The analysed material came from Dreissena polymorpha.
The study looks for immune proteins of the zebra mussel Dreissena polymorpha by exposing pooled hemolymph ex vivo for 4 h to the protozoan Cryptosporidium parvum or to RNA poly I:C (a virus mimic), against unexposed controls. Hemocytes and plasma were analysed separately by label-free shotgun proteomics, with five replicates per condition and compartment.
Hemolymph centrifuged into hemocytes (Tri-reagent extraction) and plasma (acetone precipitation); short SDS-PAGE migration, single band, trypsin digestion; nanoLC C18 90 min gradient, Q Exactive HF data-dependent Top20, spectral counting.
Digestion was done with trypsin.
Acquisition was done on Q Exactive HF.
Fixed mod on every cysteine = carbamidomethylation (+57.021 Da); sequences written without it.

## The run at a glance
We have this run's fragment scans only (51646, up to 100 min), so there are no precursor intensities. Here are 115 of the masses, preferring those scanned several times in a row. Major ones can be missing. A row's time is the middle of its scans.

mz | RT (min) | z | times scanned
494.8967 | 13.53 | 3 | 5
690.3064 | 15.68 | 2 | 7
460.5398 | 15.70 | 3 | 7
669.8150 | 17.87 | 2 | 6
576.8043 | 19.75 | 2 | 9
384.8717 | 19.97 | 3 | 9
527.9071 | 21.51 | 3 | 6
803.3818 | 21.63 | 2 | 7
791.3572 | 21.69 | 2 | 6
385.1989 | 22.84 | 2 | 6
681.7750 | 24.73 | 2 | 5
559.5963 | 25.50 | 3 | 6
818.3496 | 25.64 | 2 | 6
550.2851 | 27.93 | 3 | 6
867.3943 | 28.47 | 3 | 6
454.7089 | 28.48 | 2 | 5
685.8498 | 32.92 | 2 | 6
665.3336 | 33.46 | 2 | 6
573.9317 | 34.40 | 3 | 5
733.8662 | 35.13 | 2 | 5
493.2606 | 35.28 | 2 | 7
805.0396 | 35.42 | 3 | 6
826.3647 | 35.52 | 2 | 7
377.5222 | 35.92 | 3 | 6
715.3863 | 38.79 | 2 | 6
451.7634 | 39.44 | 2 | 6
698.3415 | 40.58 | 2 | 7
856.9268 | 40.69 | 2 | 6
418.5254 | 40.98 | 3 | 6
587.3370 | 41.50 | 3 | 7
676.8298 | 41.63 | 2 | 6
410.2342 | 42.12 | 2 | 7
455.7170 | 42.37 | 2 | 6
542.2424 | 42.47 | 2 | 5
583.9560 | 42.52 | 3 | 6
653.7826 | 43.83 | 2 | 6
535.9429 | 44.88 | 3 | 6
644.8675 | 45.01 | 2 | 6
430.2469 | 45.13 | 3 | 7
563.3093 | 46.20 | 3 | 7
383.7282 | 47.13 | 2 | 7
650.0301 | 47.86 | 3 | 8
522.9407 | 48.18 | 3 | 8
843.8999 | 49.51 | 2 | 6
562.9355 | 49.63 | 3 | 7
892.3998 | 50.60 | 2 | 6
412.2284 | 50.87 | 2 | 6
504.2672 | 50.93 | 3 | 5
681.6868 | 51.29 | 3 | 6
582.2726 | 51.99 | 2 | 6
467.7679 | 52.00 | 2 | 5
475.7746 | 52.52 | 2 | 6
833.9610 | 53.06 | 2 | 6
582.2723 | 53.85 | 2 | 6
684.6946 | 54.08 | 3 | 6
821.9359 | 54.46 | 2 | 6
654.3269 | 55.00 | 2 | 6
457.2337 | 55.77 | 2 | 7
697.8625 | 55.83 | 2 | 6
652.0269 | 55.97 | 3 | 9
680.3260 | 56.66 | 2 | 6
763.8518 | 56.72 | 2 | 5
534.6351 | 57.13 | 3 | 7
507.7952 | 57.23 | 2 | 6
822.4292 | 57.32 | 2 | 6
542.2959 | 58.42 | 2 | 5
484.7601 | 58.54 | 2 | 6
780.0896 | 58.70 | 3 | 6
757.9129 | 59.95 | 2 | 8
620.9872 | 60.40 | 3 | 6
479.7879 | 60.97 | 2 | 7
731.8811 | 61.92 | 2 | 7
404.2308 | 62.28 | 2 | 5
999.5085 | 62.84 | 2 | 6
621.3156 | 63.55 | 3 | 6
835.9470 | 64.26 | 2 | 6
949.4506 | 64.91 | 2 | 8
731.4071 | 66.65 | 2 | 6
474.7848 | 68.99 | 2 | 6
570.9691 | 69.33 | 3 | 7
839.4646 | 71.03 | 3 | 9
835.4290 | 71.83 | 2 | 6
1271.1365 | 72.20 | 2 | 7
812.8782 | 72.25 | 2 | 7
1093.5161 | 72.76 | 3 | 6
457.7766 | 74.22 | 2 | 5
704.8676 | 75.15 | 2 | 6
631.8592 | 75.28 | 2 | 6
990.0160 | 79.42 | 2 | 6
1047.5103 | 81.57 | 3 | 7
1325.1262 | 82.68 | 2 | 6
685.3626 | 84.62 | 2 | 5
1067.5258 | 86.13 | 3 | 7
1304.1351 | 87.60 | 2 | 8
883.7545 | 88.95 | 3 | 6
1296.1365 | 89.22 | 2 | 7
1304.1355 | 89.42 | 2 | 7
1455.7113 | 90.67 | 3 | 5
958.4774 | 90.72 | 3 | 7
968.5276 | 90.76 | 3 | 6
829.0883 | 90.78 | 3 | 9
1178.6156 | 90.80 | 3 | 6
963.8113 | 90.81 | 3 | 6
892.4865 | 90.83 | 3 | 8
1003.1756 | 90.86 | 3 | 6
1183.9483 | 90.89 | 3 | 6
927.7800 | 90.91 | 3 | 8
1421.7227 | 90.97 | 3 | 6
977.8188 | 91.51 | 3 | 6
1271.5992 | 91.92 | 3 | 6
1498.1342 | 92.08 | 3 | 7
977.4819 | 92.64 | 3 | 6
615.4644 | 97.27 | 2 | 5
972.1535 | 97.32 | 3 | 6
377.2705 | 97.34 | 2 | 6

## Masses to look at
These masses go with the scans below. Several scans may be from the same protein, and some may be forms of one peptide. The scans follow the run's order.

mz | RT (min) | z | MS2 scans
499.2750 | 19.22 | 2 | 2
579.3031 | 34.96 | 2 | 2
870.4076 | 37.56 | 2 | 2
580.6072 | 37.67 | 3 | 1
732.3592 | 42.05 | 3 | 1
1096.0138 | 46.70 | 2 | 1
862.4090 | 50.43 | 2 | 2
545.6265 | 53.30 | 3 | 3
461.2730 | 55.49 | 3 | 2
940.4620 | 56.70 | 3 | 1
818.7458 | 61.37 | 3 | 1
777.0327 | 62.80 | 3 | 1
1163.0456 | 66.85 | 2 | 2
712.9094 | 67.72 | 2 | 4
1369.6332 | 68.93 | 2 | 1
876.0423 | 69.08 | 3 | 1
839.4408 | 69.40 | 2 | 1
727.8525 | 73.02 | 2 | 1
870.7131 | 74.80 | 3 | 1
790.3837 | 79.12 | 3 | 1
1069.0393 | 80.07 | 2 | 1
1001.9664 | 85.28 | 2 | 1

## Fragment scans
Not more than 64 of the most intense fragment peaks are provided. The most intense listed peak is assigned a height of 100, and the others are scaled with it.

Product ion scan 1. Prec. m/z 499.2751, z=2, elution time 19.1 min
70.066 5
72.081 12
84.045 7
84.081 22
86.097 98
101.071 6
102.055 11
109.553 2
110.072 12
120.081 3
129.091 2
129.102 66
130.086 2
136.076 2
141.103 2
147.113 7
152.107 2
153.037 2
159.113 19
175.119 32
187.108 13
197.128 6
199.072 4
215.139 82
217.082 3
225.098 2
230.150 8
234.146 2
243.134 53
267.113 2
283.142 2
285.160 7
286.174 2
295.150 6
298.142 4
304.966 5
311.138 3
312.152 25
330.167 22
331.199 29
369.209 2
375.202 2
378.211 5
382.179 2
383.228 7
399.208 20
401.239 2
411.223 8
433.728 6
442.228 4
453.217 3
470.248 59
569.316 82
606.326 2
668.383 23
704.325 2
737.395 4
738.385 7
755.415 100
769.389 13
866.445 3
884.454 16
Putative IDs:
1. LESVVASHR (very strong, 99%)
Source protein: Uncharacterized protein (DPMN_145644, A0A9D4J1D9)
Fragment assignments:
72.081 imm V
84.045 imm E-H2O
86.097 imm L/I
102.055 imm E
110.072 imm H
159.113 int SV-CO
175.119 y1
187.108 int SV
199.072 int ES-H2O
215.139 a2
217.082 int ES
225.098 int SH
243.134 b2
285.160 y5++
286.174 int SVV
295.150 y2-NH3
312.152 b3-H2O
330.167 b3
369.209 y7-H2O++
378.211 y7++
382.179 y3-NH3
399.208 y3
411.223 b4-H2O
433.728 y8-H2O++
453.217 y4-NH3
470.248 y4
569.316 y5
668.383 y6
737.395 y7-H2O
738.385 y7-NH3
755.415 y7
866.445 y8-H2O
884.454 y8

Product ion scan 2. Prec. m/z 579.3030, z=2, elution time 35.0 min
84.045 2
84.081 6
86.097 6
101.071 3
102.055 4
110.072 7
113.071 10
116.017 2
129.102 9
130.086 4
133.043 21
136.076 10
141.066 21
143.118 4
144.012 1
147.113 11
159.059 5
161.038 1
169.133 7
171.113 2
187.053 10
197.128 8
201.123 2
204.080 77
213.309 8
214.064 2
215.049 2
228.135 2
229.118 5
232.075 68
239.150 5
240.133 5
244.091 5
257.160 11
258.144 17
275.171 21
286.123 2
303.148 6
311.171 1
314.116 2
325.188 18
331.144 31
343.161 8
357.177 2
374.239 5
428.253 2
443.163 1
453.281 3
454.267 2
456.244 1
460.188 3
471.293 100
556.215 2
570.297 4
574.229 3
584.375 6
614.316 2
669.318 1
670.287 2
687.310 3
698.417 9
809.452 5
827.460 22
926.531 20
Putative IDs:
1. CAVENIPVQK (very strong, 99%)
Source protein: Uncharacterized protein (DPMN_145644, A0A9D4J1D9)
Fragment assignments:
84.045 imm E-H2O
84.081 imm K-NH3
86.097 imm L/I
101.071 imm Q
102.055 imm E
129.102 y1-H2O
130.086 y1-NH3
133.043 a1
143.118 int AV-CO
147.113 y1
169.133 int PV-CO
171.113 int AV
197.128 int PV
201.123 int VE-CO
204.080 a2
214.064 b2-H2O
228.135 int NI
229.118 int VE
232.075 b2
244.091 int EN
257.160 y2-H2O
258.144 y2-NH3
275.171 y2
303.148 a3
325.188 int NIP
331.144 b3
343.161 int VEN
357.177 int ENI
374.239 y3
453.281 y4-H2O
454.267 y4-NH3
456.244 int VENI
460.188 b4
471.293 y4
556.215 b5-H2O
570.297 precursor-H2O++
574.229 b5
584.375 y5
670.287 b6-NH3
687.310 b6
698.417 y6
809.452 y7-H2O
827.460 y7
926.531 y8

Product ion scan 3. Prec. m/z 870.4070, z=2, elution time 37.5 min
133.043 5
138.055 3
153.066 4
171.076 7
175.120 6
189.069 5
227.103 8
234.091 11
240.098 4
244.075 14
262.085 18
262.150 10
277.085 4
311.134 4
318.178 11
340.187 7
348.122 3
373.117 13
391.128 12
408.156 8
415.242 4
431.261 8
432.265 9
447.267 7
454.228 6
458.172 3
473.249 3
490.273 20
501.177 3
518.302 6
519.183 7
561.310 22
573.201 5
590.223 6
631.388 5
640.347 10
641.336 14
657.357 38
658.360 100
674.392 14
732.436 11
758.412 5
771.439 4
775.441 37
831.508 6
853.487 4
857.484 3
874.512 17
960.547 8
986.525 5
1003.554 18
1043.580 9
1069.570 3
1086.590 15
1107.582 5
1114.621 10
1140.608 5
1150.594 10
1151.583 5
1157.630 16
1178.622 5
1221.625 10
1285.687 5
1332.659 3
Putative IDs:
1. CTEQAM[+15.9949]EVTLAGK[+43.0058]SR (strong, 90%)
Source protein: Uncharacterized protein (DPMN_145644, A0A9D4J1D9)
Fragment assignments:
133.043 a1
175.120 y1
234.091 a2
244.075 b2-H2O
262.085 b2
262.150 y2
277.085 int M[+15.9949]E
348.122 int AM[+15.9949]E
373.117 b3-H2O
391.128 b3
415.242 y3-H2O
473.249 y4-NH3
490.273 y4
501.177 b4-H2O
519.183 b4
561.310 y5
573.201 b5-NH3
590.223 b5
674.392 y6
758.412 y7-NH3
775.441 y7
857.484 y8-NH3
874.512 y8
986.525 y9-NH3
1003.554 y9
1086.590 y10-CH4SO
1150.594 y10
1157.630 y11-CH4SO
1221.625 y11
1285.687 y12-CH4SO
1332.659 y12-NH3

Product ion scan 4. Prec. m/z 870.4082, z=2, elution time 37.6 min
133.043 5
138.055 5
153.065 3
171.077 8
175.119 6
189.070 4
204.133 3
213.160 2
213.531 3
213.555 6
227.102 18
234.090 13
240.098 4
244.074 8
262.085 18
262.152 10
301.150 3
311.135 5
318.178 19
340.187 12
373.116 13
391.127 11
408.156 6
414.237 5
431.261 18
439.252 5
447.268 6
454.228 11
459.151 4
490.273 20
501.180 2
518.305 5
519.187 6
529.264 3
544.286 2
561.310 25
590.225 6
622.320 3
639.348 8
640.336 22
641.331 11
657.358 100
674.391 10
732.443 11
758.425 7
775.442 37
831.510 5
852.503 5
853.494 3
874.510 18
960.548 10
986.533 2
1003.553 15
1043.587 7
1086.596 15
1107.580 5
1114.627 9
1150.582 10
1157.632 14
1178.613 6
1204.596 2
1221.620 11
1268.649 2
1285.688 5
The same precursor as scan 3 and at about the same time. Recurring here: scan 3's y4, y5, y6, y7, y8, y9, y10 and y11.
Putative IDs:
1. CTEQAM[+15.9949]EVTLAGK[+43.0058]SR (strong, 90%)
Source protein: Uncharacterized protein (DPMN_145644, A0A9D4J1D9)
Fragment assignments:
133.043 a1
175.119 y1
234.090 a2
244.074 b2-H2O
262.085 b2
262.152 y2
373.116 b3-H2O
391.127 b3
490.273 y4
501.180 b4-H2O
519.187 b4
544.286 y5-NH3
561.310 y5
590.225 b5
674.391 y6
775.442 y7
874.510 y8
986.533 y9-NH3
1003.553 y9
1086.596 y10-CH4SO
1150.582 y10
1157.632 y11-CH4SO
1204.596 y11-NH3
1221.620 y11
1285.688 y12-CH4SO

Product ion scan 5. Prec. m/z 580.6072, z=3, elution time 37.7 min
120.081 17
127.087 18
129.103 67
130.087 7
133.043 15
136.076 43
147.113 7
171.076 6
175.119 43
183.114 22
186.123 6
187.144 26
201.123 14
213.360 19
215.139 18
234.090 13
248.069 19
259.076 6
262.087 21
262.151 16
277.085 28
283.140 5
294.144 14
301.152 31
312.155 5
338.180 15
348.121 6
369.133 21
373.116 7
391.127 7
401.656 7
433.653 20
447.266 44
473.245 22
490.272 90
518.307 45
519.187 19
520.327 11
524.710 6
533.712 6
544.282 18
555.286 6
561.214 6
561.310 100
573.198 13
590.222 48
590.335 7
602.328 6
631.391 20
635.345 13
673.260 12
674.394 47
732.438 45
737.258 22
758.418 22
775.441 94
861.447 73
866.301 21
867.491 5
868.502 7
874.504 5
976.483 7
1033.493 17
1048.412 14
Same neutral mass as scan 3, at another charge and at about the same time. The peaks in common include scan 3's b5, y1, y2, y4, y5, y6, y7 and y8.
Putative IDs:
1. CTEQAM[+15.9949]EVTLAGK[+43.0058]SR (strong, 90%)
Source protein: Uncharacterized protein (DPMN_145644, A0A9D4J1D9)
Fragment assignments:
133.043 a1
175.119 y1
183.114 int VT-H2O
187.144 int TL-CO
201.123 int VT
215.139 int TL
234.090 a2
259.076 int M[+15.9949]E-H2O
262.087 b2
262.151 y2
277.085 int M[+15.9949]E
348.121 int AM[+15.9949]E
373.116 b3-H2O
391.127 b3
473.245 y4-NH3
490.272 y4
519.187 b4
544.282 y5-NH3
561.310 y5
573.198 b5-NH3
590.222 b5
673.260 b6-CH4SO
674.394 y6
737.258 b6
758.418 y7-NH3
775.441 y7
866.301 b7
874.504 y8
1048.412 b9-H2O

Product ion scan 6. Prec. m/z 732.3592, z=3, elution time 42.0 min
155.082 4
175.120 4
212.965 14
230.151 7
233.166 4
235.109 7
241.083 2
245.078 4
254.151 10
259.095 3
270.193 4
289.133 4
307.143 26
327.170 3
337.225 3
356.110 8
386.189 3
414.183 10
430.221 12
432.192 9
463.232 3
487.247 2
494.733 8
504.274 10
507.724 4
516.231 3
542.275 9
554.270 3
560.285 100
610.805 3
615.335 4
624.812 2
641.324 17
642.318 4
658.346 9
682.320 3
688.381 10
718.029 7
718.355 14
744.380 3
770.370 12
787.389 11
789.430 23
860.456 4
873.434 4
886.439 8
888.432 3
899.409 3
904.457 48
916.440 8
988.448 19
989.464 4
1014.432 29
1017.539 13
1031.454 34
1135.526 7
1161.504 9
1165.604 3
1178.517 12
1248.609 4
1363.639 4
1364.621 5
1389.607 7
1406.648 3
Putative IDs: none found

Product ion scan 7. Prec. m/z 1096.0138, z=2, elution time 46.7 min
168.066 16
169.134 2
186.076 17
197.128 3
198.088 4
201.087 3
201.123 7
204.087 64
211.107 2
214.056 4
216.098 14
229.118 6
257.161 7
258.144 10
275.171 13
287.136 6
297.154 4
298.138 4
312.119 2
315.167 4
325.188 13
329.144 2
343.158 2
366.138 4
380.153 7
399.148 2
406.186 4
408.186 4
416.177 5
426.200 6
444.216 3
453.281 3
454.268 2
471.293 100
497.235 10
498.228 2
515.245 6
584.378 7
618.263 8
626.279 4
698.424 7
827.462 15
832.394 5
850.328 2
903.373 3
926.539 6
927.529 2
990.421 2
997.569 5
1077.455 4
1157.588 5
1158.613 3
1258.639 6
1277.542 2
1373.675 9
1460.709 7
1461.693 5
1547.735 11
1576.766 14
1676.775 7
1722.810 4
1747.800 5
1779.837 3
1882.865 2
Compared with scan 2, this peptide measures about 1033.42 Da heavier. The peaks in common include that scan's y2, y4, y5, y6, y7 and y8.
Putative IDs:
1. EVSQAESSDTCAVENIPVQK (very strong, 99%)
Source protein: Uncharacterized protein (DPMN_145644, A0A9D4J1D9)
Fragment assignments:
169.134 int PV-CO
197.128 int PV
198.088 int SQ-H2O
201.087 int AE
201.123 a2
211.107 b2-H2O
216.098 int SQ
229.118 b2
257.161 y2-H2O
258.144 y2-NH3
275.171 y2
287.136 int SQA
297.154 int VSQ-H2O
298.138 b3-H2O
315.167 int VSQ
325.188 int NIP
329.144 int QAE
416.177 int SQAE
426.200 b4-H2O
444.216 b4
453.281 y4-H2O
454.268 y4-NH3
471.293 y4
497.235 b5-H2O
498.228 b5-NH3
515.245 b5
584.378 y5
626.279 b6-H2O
698.424 y6
827.462 y7
926.539 y8
997.569 y9
1157.588 y10
1258.639 y11
1373.675 y12
1460.709 y13
1547.735 y14
1676.775 y15
1747.800 y16

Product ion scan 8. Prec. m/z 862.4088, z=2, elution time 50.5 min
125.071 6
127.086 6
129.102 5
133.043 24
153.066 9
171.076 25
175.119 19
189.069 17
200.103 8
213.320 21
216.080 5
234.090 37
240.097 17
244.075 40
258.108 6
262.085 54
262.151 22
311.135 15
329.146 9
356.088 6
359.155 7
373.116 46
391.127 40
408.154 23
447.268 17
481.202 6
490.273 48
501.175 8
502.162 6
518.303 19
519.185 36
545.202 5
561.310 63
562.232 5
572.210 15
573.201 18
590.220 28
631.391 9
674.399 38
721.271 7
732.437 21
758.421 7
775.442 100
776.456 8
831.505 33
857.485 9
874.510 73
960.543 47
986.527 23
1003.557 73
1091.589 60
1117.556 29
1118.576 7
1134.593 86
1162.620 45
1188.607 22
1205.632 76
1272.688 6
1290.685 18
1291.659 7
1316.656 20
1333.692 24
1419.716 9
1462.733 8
Relative to scan 3, the neutral mass is about 16.00 Da lighter. The peaks in common include that scan's y1, y2, y4, y5, y6, y7, y8 and y9. Moved by the same mass: that scan's y10 to 1134.593, y11 to 1205.632.
Putative IDs:
1. CTEQAMEVTLAGK[+43.0058]SR (strong, 90%)
Source protein: Uncharacterized protein (DPMN_145644, A0A9D4J1D9)
Fragment assignments:
133.043 a1
175.119 y1
200.103 int QA
234.090 a2
240.097 int EQ-H2O
244.075 b2-H2O
258.108 int EQ
262.085 b2
262.151 y2
311.135 int EQA-H2O
329.146 int EQA
359.155 int TEQ
373.116 b3-H2O
391.127 b3
490.273 y4
501.175 b4-H2O
502.162 b4-NH3
519.185 b4
561.310 y5
562.232 a5
572.210 b5-H2O
573.201 b5-NH3
590.220 b5
674.399 y6
721.271 b6
758.421 y7-NH3
775.442 y7
857.485 y8-NH3
874.510 y8
986.527 y9-NH3
1003.557 y9
1134.593 y10
1188.607 y11-NH3
1205.632 y11
1316.656 y12-NH3
1333.692 y12
1462.733 y13

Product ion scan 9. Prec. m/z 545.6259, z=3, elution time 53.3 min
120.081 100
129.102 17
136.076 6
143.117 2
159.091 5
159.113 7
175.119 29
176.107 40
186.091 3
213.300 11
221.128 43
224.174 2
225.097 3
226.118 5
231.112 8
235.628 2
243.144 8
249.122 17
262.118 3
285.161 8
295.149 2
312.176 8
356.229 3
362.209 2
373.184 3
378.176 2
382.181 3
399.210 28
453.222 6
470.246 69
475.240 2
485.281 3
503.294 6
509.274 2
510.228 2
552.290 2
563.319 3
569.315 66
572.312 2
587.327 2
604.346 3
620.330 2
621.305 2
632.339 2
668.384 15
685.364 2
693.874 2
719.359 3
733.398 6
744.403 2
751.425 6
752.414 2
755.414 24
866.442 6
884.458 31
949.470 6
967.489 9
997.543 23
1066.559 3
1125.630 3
Compared with scan 1, this peptide measures about 637.32 Da heavier. Shared peaks include scan 1's y1, y3, y4, y5, y5++, y6, y7 and y8. Moved by the same mass: scan 1's b3 to 967.489 (b8 here).
Putative IDs:
1. FTFNKLESVVASHR (very strong, 99%)
Source protein: Uncharacterized protein (DPMN_145644, A0A9D4J1D9)
Fragment assignments:
120.081 imm F
175.119 y1
221.128 a2
225.097 int SH
231.112 b2-H2O
235.628 y4++
243.144 int NK
249.122 b2
262.118 int FN
285.161 y5++
295.149 y2-NH3
312.176 y2
356.229 int NKL
378.176 b3-H2O
382.181 y3-NH3
399.210 y3
453.222 y4-NH3
470.246 y4
475.240 b8-H2O++
503.294 int FNKL
510.228 b4
552.290 y5-NH3
563.319 y10++
569.315 y5
621.305 b5-NH3
668.384 y6
685.364 y12-NH3++
693.874 y12++
733.398 b6-H2O
744.403 y13++
755.414 y7
866.442 y8-H2O
884.458 y8
949.470 b8-H2O
967.489 b8
997.543 y9
1066.559 b9
1125.630 y10

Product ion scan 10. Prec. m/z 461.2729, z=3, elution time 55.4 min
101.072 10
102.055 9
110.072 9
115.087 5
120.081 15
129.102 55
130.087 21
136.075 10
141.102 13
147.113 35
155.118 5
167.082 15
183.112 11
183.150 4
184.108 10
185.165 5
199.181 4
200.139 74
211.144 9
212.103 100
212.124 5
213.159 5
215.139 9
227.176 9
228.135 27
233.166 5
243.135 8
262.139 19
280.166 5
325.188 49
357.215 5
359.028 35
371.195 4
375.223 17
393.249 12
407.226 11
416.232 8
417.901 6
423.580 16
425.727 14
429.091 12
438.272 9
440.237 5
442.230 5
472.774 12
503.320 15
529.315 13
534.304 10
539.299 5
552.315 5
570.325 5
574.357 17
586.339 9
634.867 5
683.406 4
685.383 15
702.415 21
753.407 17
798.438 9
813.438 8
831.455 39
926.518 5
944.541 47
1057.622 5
Putative IDs:
1. IPNILEQAKLDK (very strong, 99%)
Source protein: Uncharacterized protein (DPMN_145644, A0A9D4J1D9)
Fragment assignments:
101.072 imm Q
102.055 imm E
129.102 y1-H2O
130.087 y1-NH3
147.113 y1
183.150 a2
184.108 int PN-CO
199.181 int IL-CO
200.139 int AK
211.144 b2
212.103 int PN
215.139 int LE-CO
227.176 int IL
228.135 int NI
243.135 int LE
262.139 y2
325.188 b3
357.215 y3-H2O
371.195 int LEQ
375.223 y3
407.226 y7-H2O++
416.232 y7++
423.580 y11+++
438.272 b4
442.230 int LEQA
472.774 y8++
503.320 y4
529.315 y9++
574.357 y5
586.339 y10++
634.867 y11++
685.383 y6-NH3
702.415 y6
813.438 y7-H2O
831.455 y7
944.541 y8
1057.622 y9

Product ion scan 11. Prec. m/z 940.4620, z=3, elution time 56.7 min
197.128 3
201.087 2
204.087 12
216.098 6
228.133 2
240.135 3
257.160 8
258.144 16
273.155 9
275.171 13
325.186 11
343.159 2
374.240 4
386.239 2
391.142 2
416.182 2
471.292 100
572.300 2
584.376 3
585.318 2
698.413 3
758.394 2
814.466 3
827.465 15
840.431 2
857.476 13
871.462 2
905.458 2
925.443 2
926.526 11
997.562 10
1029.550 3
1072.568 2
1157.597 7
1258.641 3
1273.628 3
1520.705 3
Against scan 7, the neutral mass is about 628.35 Da heavier. Recurring here: that scan's y4, y5, y6, y7, y8, y9, y10 and y11. Moved by the same mass: scan 7's b2 to 857.476 (b7 here), b4 to 1072.568 (b9 here).
Putative IDs:
1. TK[+43.0058]LDKEVSQAESSDTCAVENIPVQK (strong, 85%)
2. something unlisted (very weak, 15%)
Source protein: Uncharacterized protein (DPMN_145644, A0A9D4J1D9)
Fragment assignments:
197.128 int PV
201.087 int AE
216.098 int SQ
228.133 int NI
257.160 y2-H2O
258.144 y2-NH3
273.155 b2
275.171 y2
325.186 int NIP
343.159 int VEN
374.240 y3
386.239 b3
391.142 int SSDT
471.292 y4
572.300 b10++
584.376 y5
698.413 y6
758.394 b6
827.465 y7
857.476 b7
926.526 y8
997.562 y9
1072.568 b9
1157.597 y10
1258.641 y11

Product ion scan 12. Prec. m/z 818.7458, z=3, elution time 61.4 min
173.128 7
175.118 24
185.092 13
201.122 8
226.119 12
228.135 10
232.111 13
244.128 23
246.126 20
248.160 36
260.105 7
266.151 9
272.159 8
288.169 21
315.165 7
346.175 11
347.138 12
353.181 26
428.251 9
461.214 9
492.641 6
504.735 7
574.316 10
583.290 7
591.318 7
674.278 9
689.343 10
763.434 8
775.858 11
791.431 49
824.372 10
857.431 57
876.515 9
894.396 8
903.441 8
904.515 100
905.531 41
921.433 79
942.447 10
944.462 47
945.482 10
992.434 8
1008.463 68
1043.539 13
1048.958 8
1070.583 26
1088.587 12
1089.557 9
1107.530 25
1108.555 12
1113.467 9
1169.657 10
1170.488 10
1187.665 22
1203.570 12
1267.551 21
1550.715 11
Putative IDs:
1. KDAIYSILPSVCVSPADM[+15.9949]KDTK (very strong, 99%)
Source protein: Uncharacterized protein (DPMN_145644, A0A9D4J1D9)
Fragment assignments:
173.128 int SI-CO
185.092 int PS
201.122 int SI
226.119 b2-H2O
232.111 int VC-CO
244.128 b2
248.160 y2
260.105 int VC
315.165 b3
347.138 int SVC
428.251 b4
461.214 y8++
504.735 y9++
574.316 y5-CH4SO
591.318 b5
674.278 int PADM[+15.9949]KD
689.343 y6-CH4SO
763.434 a7
775.858 y14++
791.431 b7
824.372 y7
857.431 y8-CH4SO
876.515 a8
904.515 b8
921.433 y8
944.462 y9-CH4SO
1008.463 y9
1043.539 y10-CH4SO
1070.583 b10-H2O
1088.587 b10
1107.530 y10
1169.657 b11-H2O
1187.665 b11
1203.570 y11-CH4SO
1267.551 y11
1550.715 y14

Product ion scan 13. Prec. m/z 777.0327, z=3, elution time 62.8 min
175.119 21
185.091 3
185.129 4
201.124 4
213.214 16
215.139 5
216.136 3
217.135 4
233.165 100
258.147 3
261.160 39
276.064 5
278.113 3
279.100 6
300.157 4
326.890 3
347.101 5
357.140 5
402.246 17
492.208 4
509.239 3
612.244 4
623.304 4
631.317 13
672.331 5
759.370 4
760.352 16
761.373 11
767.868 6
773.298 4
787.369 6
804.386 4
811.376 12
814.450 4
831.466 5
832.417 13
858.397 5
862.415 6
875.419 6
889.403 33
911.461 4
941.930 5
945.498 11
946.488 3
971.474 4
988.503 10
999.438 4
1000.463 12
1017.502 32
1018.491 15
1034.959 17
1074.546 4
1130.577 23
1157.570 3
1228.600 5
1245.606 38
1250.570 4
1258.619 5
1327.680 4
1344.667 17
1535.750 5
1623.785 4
Putative IDs:
1. FLADCTSW[+3.9949]VDIKEENDLNR (strong, 90%)
Source protein: Uncharacterized protein (DPMN_145644, A0A9D4J1D9)
Fragment assignments:
175.119 y1
185.129 int LA
233.165 a2
261.160 b2
276.064 int DC
278.113 int SW[+3.9949]
300.157 int LAD
347.101 int ADC
402.246 y3
492.208 int SW[+3.9949]VD
623.304 y10++
631.317 y5
759.370 y12-NH3++
760.352 y6
767.868 y12++
889.403 y7
941.930 y15++
999.438 y16++
1000.463 y8-NH3
1017.502 y8
1034.959 y17++
1130.577 y9
1228.600 y10-NH3
1245.606 y10
1344.667 y11

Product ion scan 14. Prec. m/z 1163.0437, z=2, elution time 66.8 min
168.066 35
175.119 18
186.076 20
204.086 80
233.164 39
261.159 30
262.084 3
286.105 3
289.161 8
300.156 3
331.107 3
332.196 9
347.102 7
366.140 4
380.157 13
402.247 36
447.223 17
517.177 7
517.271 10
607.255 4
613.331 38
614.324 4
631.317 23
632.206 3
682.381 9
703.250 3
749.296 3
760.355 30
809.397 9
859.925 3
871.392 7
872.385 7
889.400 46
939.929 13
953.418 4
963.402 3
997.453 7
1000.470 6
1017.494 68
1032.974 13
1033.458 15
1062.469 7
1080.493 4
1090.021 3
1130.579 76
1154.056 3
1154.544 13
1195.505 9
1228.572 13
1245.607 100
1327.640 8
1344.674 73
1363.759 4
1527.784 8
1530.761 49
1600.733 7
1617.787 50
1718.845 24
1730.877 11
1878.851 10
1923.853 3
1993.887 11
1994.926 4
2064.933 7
Against scan 13, the neutral mass is about 4.00 Da lighter. Shared peaks include that scan's y3, y5, y6, y7, y8, y9, y10 and y11. Shifted by that mass, divided by the ion's charge: that scan's y15++ to 939.929, y16++ to 997.453, y17++ to 1032.974.
Putative IDs:
1. FLADCTSWVDIKEENDLNR (very strong, 99%)
Source protein: Uncharacterized protein (DPMN_145644, A0A9D4J1D9)
Fragment assignments:
175.119 y1
233.164 a2
261.159 b2
262.084 int CT
289.161 y2
300.156 int LAD
332.196 b3
347.102 int ADC
402.247 y3
447.223 b4
517.271 y4
607.255 b5
631.317 y5
760.355 y6
809.397 y13++
859.925 y14++
871.392 y7-H2O
872.385 y7-NH3
889.400 y7
939.929 y15++
953.418 b16-H2O++
963.402 b8-H2O
997.453 y16++
1000.470 y8-NH3
1017.494 y8
1032.974 y17++
1062.469 b9-H2O
1080.493 b9
1130.579 y9
1154.544 precursor-NH3++
1195.505 b10
1228.572 y10-NH3
1245.607 y10
1327.640 y11-NH3
1344.674 y11
1530.761 y12
1617.787 y13
1718.845 y14
1878.851 y15
1923.853 b16
1993.887 y16
2064.933 y17

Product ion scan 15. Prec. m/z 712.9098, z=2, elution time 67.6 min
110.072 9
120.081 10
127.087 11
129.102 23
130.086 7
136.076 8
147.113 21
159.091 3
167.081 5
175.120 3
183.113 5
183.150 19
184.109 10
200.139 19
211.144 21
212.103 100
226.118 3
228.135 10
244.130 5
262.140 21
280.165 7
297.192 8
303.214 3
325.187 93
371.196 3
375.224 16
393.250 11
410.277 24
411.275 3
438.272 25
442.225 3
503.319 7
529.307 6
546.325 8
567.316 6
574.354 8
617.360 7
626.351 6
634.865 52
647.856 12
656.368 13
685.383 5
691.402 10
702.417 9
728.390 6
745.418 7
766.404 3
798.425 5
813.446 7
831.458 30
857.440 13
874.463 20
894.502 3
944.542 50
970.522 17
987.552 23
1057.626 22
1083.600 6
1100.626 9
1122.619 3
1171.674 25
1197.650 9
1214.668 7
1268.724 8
Compared with scan 10, this peptide measures about 43.01 Da heavier. Shared peaks include that scan's b2, b3, b4, y1, y2 and y3. Moved by the same mass: scan 10's y4 to 546.325, y5 to 617.360, y6 to 745.418, y7 to 874.463, y8 to 987.552.
Putative IDs:
1. IPNILEQAK[+43.0058]LDK (moderate, 80%)
2. something unlisted (very weak, 20%)
Source protein: Uncharacterized protein (DPMN_145644, A0A9D4J1D9), if the peptide is right
Fragment assignments:
129.102 y1-H2O
130.086 y1-NH3
147.113 y1
183.150 a2
184.109 int PN-CO
200.139 int NI-CO
211.144 b2
212.103 int PN
228.135 int NI
244.130 y2-H2O
262.140 y2
297.192 a3
325.187 b3
375.224 y3
410.277 a4
438.272 b4
546.325 y4
567.316 int PNILE
617.360 y5
647.856 y11-NH3++
656.368 y11++
728.390 y6-NH3
745.418 y6
857.440 y7-NH3
874.463 y7
970.522 y8-NH3
987.552 y8
1083.600 y9-NH3
1100.626 y9
1197.650 y10-NH3
1214.668 y10

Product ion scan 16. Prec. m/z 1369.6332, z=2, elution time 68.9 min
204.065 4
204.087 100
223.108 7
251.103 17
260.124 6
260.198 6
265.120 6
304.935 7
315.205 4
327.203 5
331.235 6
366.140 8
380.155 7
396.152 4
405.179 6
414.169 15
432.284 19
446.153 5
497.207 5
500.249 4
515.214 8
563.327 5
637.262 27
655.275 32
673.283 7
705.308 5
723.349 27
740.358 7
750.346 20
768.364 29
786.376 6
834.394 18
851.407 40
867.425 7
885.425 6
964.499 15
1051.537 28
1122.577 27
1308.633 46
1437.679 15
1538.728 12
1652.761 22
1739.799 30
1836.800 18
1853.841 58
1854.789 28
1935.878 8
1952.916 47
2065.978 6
Putative IDs:
1. SYYTGTIVNSNTEGEASIQCMTAIK (very strong, 99%)
Source protein: Uncharacterized protein (DPMN_145644, A0A9D4J1D9)
Fragment assignments:
223.108 a2
251.103 b2
260.124 int TGT
260.198 y2
265.120 int YT
327.203 int IVN
331.235 y3
396.152 b3-H2O
414.169 b3
432.284 y4
497.207 b4-H2O
515.214 b4
563.327 y5
655.275 b6-H2O
673.283 b6
723.349 y6
768.364 b7-H2O
786.376 b7
834.394 y7-NH3
851.407 y7
867.425 b8-H2O
885.425 b8
964.499 y8
1051.537 y9
1122.577 y10
1308.633 y12
1437.679 y13
1538.728 y14
1652.761 y15
1739.799 y16
1836.800 y17-NH3
1853.841 y17
1935.878 y18-NH3
1952.916 y18
2065.978 y19

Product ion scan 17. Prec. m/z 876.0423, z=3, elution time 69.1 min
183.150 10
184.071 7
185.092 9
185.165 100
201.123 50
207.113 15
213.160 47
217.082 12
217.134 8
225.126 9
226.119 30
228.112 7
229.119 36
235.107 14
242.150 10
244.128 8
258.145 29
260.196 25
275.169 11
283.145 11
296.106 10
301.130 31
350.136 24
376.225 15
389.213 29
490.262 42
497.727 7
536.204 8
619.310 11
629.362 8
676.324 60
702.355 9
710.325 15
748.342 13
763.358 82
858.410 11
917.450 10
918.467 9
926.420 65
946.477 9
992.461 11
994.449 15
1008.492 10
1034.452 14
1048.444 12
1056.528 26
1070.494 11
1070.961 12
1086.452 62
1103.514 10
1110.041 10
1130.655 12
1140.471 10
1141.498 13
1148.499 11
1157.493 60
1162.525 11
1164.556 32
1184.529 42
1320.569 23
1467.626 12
Putative IDs:
1. VIYADGEYTM[+15.9949]FYACYSGETNQK (very strong, 99%)
Source protein: Uncharacterized protein (DPMN_145644, A0A9D4J1D9)
Fragment assignments:
185.165 a2
207.113 int YA-CO
213.160 b2
235.107 int YA
258.145 y2-NH3
275.169 y2
350.136 int YAD
376.225 b3
389.213 y3
490.262 y4
619.310 b6
676.324 y6
748.342 b7
763.358 y7
926.420 y8
994.449 b9-H2O
1086.452 y9
1140.471 y10-NH3
1141.498 b10-H2O
1157.493 y10
1320.569 y11
1467.626 y12

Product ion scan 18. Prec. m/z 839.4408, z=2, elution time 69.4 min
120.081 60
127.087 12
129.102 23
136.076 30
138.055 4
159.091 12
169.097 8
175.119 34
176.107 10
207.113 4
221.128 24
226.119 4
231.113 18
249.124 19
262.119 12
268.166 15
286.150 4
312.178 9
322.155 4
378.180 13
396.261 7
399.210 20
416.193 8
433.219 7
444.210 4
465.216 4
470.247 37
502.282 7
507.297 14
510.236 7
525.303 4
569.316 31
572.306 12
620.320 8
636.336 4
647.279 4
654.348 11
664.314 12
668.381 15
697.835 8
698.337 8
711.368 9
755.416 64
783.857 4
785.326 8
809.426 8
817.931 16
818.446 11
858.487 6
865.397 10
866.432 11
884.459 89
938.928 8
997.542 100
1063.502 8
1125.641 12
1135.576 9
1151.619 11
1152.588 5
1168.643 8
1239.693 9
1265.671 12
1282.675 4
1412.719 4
Against scan 9, the neutral mass is about 43.01 Da heavier. Shared peaks include scan 9's y2, y3, y4, y5, y6, y7, y8 and y9. Moved by the same mass: that scan's y10 to 1168.643.
Putative IDs:
1. FTFNK[+43.0058]LESVVASHR (strong, 90%)
Source protein: Uncharacterized protein (DPMN_145644, A0A9D4J1D9)
Fragment assignments:
120.081 imm F
175.119 y1
221.128 a2
231.113 b2-H2O
249.124 b2
262.119 int FN
286.150 int NK[+43.0058]
312.178 y2
378.180 b3-H2O
399.210 y3
433.219 int FNK[+43.0058]
470.247 y4
510.236 b4
569.316 y5
664.314 b5-NH3
668.381 y6
755.416 y7
884.459 y8
997.542 y9
1151.619 y10-NH3
1168.643 y10
1265.671 y11-NH3
1282.675 y11
1412.719 y12-NH3

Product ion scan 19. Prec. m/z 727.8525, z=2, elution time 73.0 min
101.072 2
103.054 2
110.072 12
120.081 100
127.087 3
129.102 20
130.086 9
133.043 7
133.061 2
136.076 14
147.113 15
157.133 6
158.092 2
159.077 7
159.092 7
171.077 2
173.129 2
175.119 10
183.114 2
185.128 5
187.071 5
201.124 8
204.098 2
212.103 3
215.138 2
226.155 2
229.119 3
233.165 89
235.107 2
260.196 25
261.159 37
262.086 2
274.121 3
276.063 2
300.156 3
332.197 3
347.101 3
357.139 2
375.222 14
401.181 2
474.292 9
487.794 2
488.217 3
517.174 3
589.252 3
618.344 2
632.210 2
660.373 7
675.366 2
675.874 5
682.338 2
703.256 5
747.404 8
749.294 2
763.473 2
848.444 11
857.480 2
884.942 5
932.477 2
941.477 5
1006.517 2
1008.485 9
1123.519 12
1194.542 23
Against scan 14, the neutral mass is about 870.38 Da lighter. Recurring here: that scan's b2 and b3. Moved by the same mass: that scan's y8 to 147.113 (y1 here), y9 to 260.196 (y2 here), y10 to 375.222 (y3 here), y11 to 474.292 (y4 here), y12 to 660.373 (y5 here).
Putative IDs:
1. FLADCTSWVDIK (very strong, 99%)
Source protein: Uncharacterized protein (DPMN_145644, A0A9D4J1D9)
Fragment assignments:
120.081 imm F
129.102 y1-H2O
130.086 y1-NH3
133.043 imm C(cam)
147.113 y1
157.133 int LA-CO
159.077 int AD-CO
159.092 imm W
185.128 int LA
187.071 int AD
201.124 int DI-CO
229.119 int DI
233.165 a2
260.196 y2
261.159 b2
262.086 int CT
274.121 int SW
276.063 int DC
300.156 int LAD
332.197 b3
347.101 int ADC
375.222 y3
401.181 int WVD
474.292 y4
488.217 int SWVD
589.252 b5-H2O
660.373 y5
747.404 y6
848.444 y7
1008.485 y8
1123.519 y9
1194.542 y10

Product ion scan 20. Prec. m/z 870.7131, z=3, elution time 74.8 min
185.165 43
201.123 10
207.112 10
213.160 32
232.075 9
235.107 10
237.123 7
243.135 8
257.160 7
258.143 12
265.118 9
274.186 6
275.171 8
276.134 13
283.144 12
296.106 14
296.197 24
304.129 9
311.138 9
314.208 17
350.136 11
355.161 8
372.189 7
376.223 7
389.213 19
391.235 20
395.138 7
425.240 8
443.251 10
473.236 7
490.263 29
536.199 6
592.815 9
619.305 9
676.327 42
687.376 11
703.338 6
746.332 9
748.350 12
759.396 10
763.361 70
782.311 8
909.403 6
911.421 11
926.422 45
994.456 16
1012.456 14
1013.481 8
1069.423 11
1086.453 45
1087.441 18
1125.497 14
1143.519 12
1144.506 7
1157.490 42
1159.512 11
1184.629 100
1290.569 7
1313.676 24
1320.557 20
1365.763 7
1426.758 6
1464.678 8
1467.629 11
Against scan 17, this peptide measures about 15.99 Da lighter. Shared peaks include scan 17's y4, y6, y7, y8, y9, y10, y11 and y12.
Putative IDs:
1. VIYADGEYTMFYACYSGETNQK (very strong, 99%)
Source protein: Uncharacterized protein (DPMN_145644, A0A9D4J1D9)
Fragment assignments:
185.165 a2
207.112 int YA-CO
213.160 b2
232.075 int AC
235.107 int YA
237.123 y4-NH3++
257.160 y2-H2O
258.143 y2-NH3
265.118 int YT
275.171 y2
283.144 int FY-CO
311.138 int FY
350.136 int YAD
372.189 y3-NH3
376.223 b3
389.213 y3
395.138 int YAC
473.236 y4-NH3
490.263 y4
619.305 b6
676.327 y6
746.332 y7-NH3
748.350 b7
763.361 y7
909.403 y8-NH3
911.421 b8
926.422 y8
994.456 b9-H2O
1012.456 b9
1069.423 y9-NH3
1086.453 y9
1125.497 b10-H2O
1143.519 b10
1157.490 y10
1290.569 b11
1320.557 y11
1467.629 y12

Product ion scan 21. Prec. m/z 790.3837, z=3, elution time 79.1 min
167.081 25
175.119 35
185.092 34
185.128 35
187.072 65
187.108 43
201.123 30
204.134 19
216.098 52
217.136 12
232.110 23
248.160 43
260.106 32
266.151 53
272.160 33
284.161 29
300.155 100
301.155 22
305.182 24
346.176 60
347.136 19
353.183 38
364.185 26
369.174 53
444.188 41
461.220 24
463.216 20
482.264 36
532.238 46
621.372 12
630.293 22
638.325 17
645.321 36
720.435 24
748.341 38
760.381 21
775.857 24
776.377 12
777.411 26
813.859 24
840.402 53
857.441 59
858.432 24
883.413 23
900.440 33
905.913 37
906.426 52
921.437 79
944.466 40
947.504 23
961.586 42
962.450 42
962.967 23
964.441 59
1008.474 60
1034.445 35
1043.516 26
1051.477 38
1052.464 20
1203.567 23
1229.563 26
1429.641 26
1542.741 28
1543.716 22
Putative IDs: unknown

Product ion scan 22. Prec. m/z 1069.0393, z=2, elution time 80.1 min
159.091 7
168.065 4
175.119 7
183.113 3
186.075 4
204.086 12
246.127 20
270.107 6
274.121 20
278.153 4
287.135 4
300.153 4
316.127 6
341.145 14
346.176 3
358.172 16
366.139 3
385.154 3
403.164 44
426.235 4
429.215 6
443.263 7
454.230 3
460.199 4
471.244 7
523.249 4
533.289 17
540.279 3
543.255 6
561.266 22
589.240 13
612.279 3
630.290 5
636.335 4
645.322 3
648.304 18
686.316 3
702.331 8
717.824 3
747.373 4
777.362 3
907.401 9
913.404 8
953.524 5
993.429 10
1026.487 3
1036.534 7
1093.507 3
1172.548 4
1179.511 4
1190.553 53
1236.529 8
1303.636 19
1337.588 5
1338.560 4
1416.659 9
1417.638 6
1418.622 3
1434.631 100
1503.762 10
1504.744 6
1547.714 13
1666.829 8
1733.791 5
Putative IDs:
1. K[+43.0058]DAIYSILPSVCVSPADMK (strong, 90%)
Source protein: Uncharacterized protein (DPMN_145644, A0A9D4J1D9)
Fragment assignments:
270.107 b2-NH3
278.153 y2
287.135 b2
300.153 int DAI
341.145 b3-NH3
358.172 b3
454.230 b4-NH3
543.255 y5-H2O
561.266 y5
630.290 y6-H2O
648.304 y6
747.373 y7
907.401 y8
1093.507 y10
1172.548 y11-H2O
1190.553 y11
1303.636 y12
1503.762 y14
1666.829 y15

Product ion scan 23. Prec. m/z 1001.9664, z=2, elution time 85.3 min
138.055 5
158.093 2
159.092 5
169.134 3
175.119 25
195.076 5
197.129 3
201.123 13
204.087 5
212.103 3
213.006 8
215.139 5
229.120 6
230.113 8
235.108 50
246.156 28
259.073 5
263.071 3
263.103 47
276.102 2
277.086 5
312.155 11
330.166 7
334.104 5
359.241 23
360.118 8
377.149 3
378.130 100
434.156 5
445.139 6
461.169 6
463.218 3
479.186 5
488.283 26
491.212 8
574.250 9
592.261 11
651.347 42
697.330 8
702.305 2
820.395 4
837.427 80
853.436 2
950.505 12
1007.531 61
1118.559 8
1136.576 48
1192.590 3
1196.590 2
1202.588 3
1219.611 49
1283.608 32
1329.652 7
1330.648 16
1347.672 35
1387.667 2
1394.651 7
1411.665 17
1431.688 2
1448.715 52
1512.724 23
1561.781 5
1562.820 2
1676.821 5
Putative IDs:
1. DFDLTQM[+15.9949]EGIWYEIAR (very strong, 99%)
Source protein: Uncharacterized protein (DPMN_145644, A0A9D4J1D9)
Fragment assignments:
158.093 y1-NH3
159.092 imm W
175.119 y1
197.129 int LT-H2O
201.123 int DL-CO
212.103 int TQ-H2O
215.139 int LT
229.120 int DL
230.113 int TQ
235.108 a2
246.156 y2
259.073 int M[+15.9949]E-H2O
263.103 b2
276.102 int QM[+15.9949]
277.086 int M[+15.9949]E
312.155 int DLT-H2O
330.166 int DLT
334.104 int M[+15.9949]EG
359.241 y3
360.118 b3-H2O
377.149 int TQM[+15.9949]
378.130 b3
463.218 a4
488.283 y4
491.212 b4
574.250 b5-H2O
592.261 b5
651.347 y5
697.330 y11-H2O++
702.305 b6-H2O
820.395 y6-NH3
837.427 y6
950.505 y7
1007.531 y8
1118.559 y9-H2O
1136.576 y9
1219.611 y10-CH4SO
1283.608 y10
1347.672 y11-CH4SO
1394.651 y11-NH3
1411.665 y11
1448.715 y12-CH4SO
1512.724 y12
1676.821 y14-CH4SO

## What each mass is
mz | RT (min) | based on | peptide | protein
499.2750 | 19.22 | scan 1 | LESVVASHR | Uncharacterized protein (A0A9D4J1D9)
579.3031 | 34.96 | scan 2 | CAVENIPVQK | Uncharacterized protein (A0A9D4J1D9)
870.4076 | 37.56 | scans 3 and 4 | CTEQAM[+15.9949]EVTLAGK[+43.0058]SR | Uncharacterized protein (A0A9D4J1D9)
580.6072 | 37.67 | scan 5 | CTEQAM[+15.9949]EVTLAGK[+43.0058]SR | Uncharacterized protein (A0A9D4J1D9)
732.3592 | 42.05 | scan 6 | not assigned | -
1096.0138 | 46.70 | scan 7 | EVSQAESSDTCAVENIPVQK | Uncharacterized protein (A0A9D4J1D9)
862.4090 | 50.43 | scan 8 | CTEQAMEVTLAGK[+43.0058]SR | Uncharacterized protein (A0A9D4J1D9)
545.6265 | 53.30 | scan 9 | FTFNKLESVVASHR | Uncharacterized protein (A0A9D4J1D9)
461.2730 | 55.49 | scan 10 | IPNILEQAKLDK | Uncharacterized protein (A0A9D4J1D9)
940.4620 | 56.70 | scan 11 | TK[+43.0058]LDKEVSQAESSDTCAVENIPVQK | Uncharacterized protein (A0A9D4J1D9)
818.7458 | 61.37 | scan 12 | KDAIYSILPSVCVSPADM[+15.9949]KDTK | Uncharacterized protein (A0A9D4J1D9)
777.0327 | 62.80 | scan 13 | FLADCTSW[+3.9949]VDIKEENDLNR | Uncharacterized protein (A0A9D4J1D9)
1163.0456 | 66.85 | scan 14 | FLADCTSWVDIKEENDLNR | Uncharacterized protein (A0A9D4J1D9)
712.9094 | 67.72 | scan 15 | IPNILEQAK[+43.0058]LDK (uncertain) | Uncharacterized protein (A0A9D4J1D9), if the peptide is right
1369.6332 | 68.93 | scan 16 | SYYTGTIVNSNTEGEASIQCMTAIK | Uncharacterized protein (A0A9D4J1D9)
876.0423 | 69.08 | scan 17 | VIYADGEYTM[+15.9949]FYACYSGETNQK | Uncharacterized protein (A0A9D4J1D9)
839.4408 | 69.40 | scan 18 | FTFNK[+43.0058]LESVVASHR | Uncharacterized protein (A0A9D4J1D9)
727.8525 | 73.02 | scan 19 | FLADCTSWVDIK | Uncharacterized protein (A0A9D4J1D9)
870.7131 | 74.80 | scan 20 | VIYADGEYTMFYACYSGETNQK | Uncharacterized protein (A0A9D4J1D9)
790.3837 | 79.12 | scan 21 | not assigned | -
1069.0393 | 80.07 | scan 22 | K[+43.0058]DAIYSILPSVCVSPADMK | Uncharacterized protein (A0A9D4J1D9)
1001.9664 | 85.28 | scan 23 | DFDLTQM[+15.9949]EGIWYEIAR | Uncharacterized protein (A0A9D4J1D9)

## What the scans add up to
- Scans 1, 2, 3, 4, 5, 7, 8, 9, 10, 11, 12, 13, 14, 16, 17, 18, 19, 20, 22 and 23: 14 peptides of Uncharacterized protein (DPMN_145644, A0A9D4J1D9). These scans cover residues 226-278, 281-294, 304-328, 361-397 and 404-444 of its 667 residues. Scan 15 may belong here too.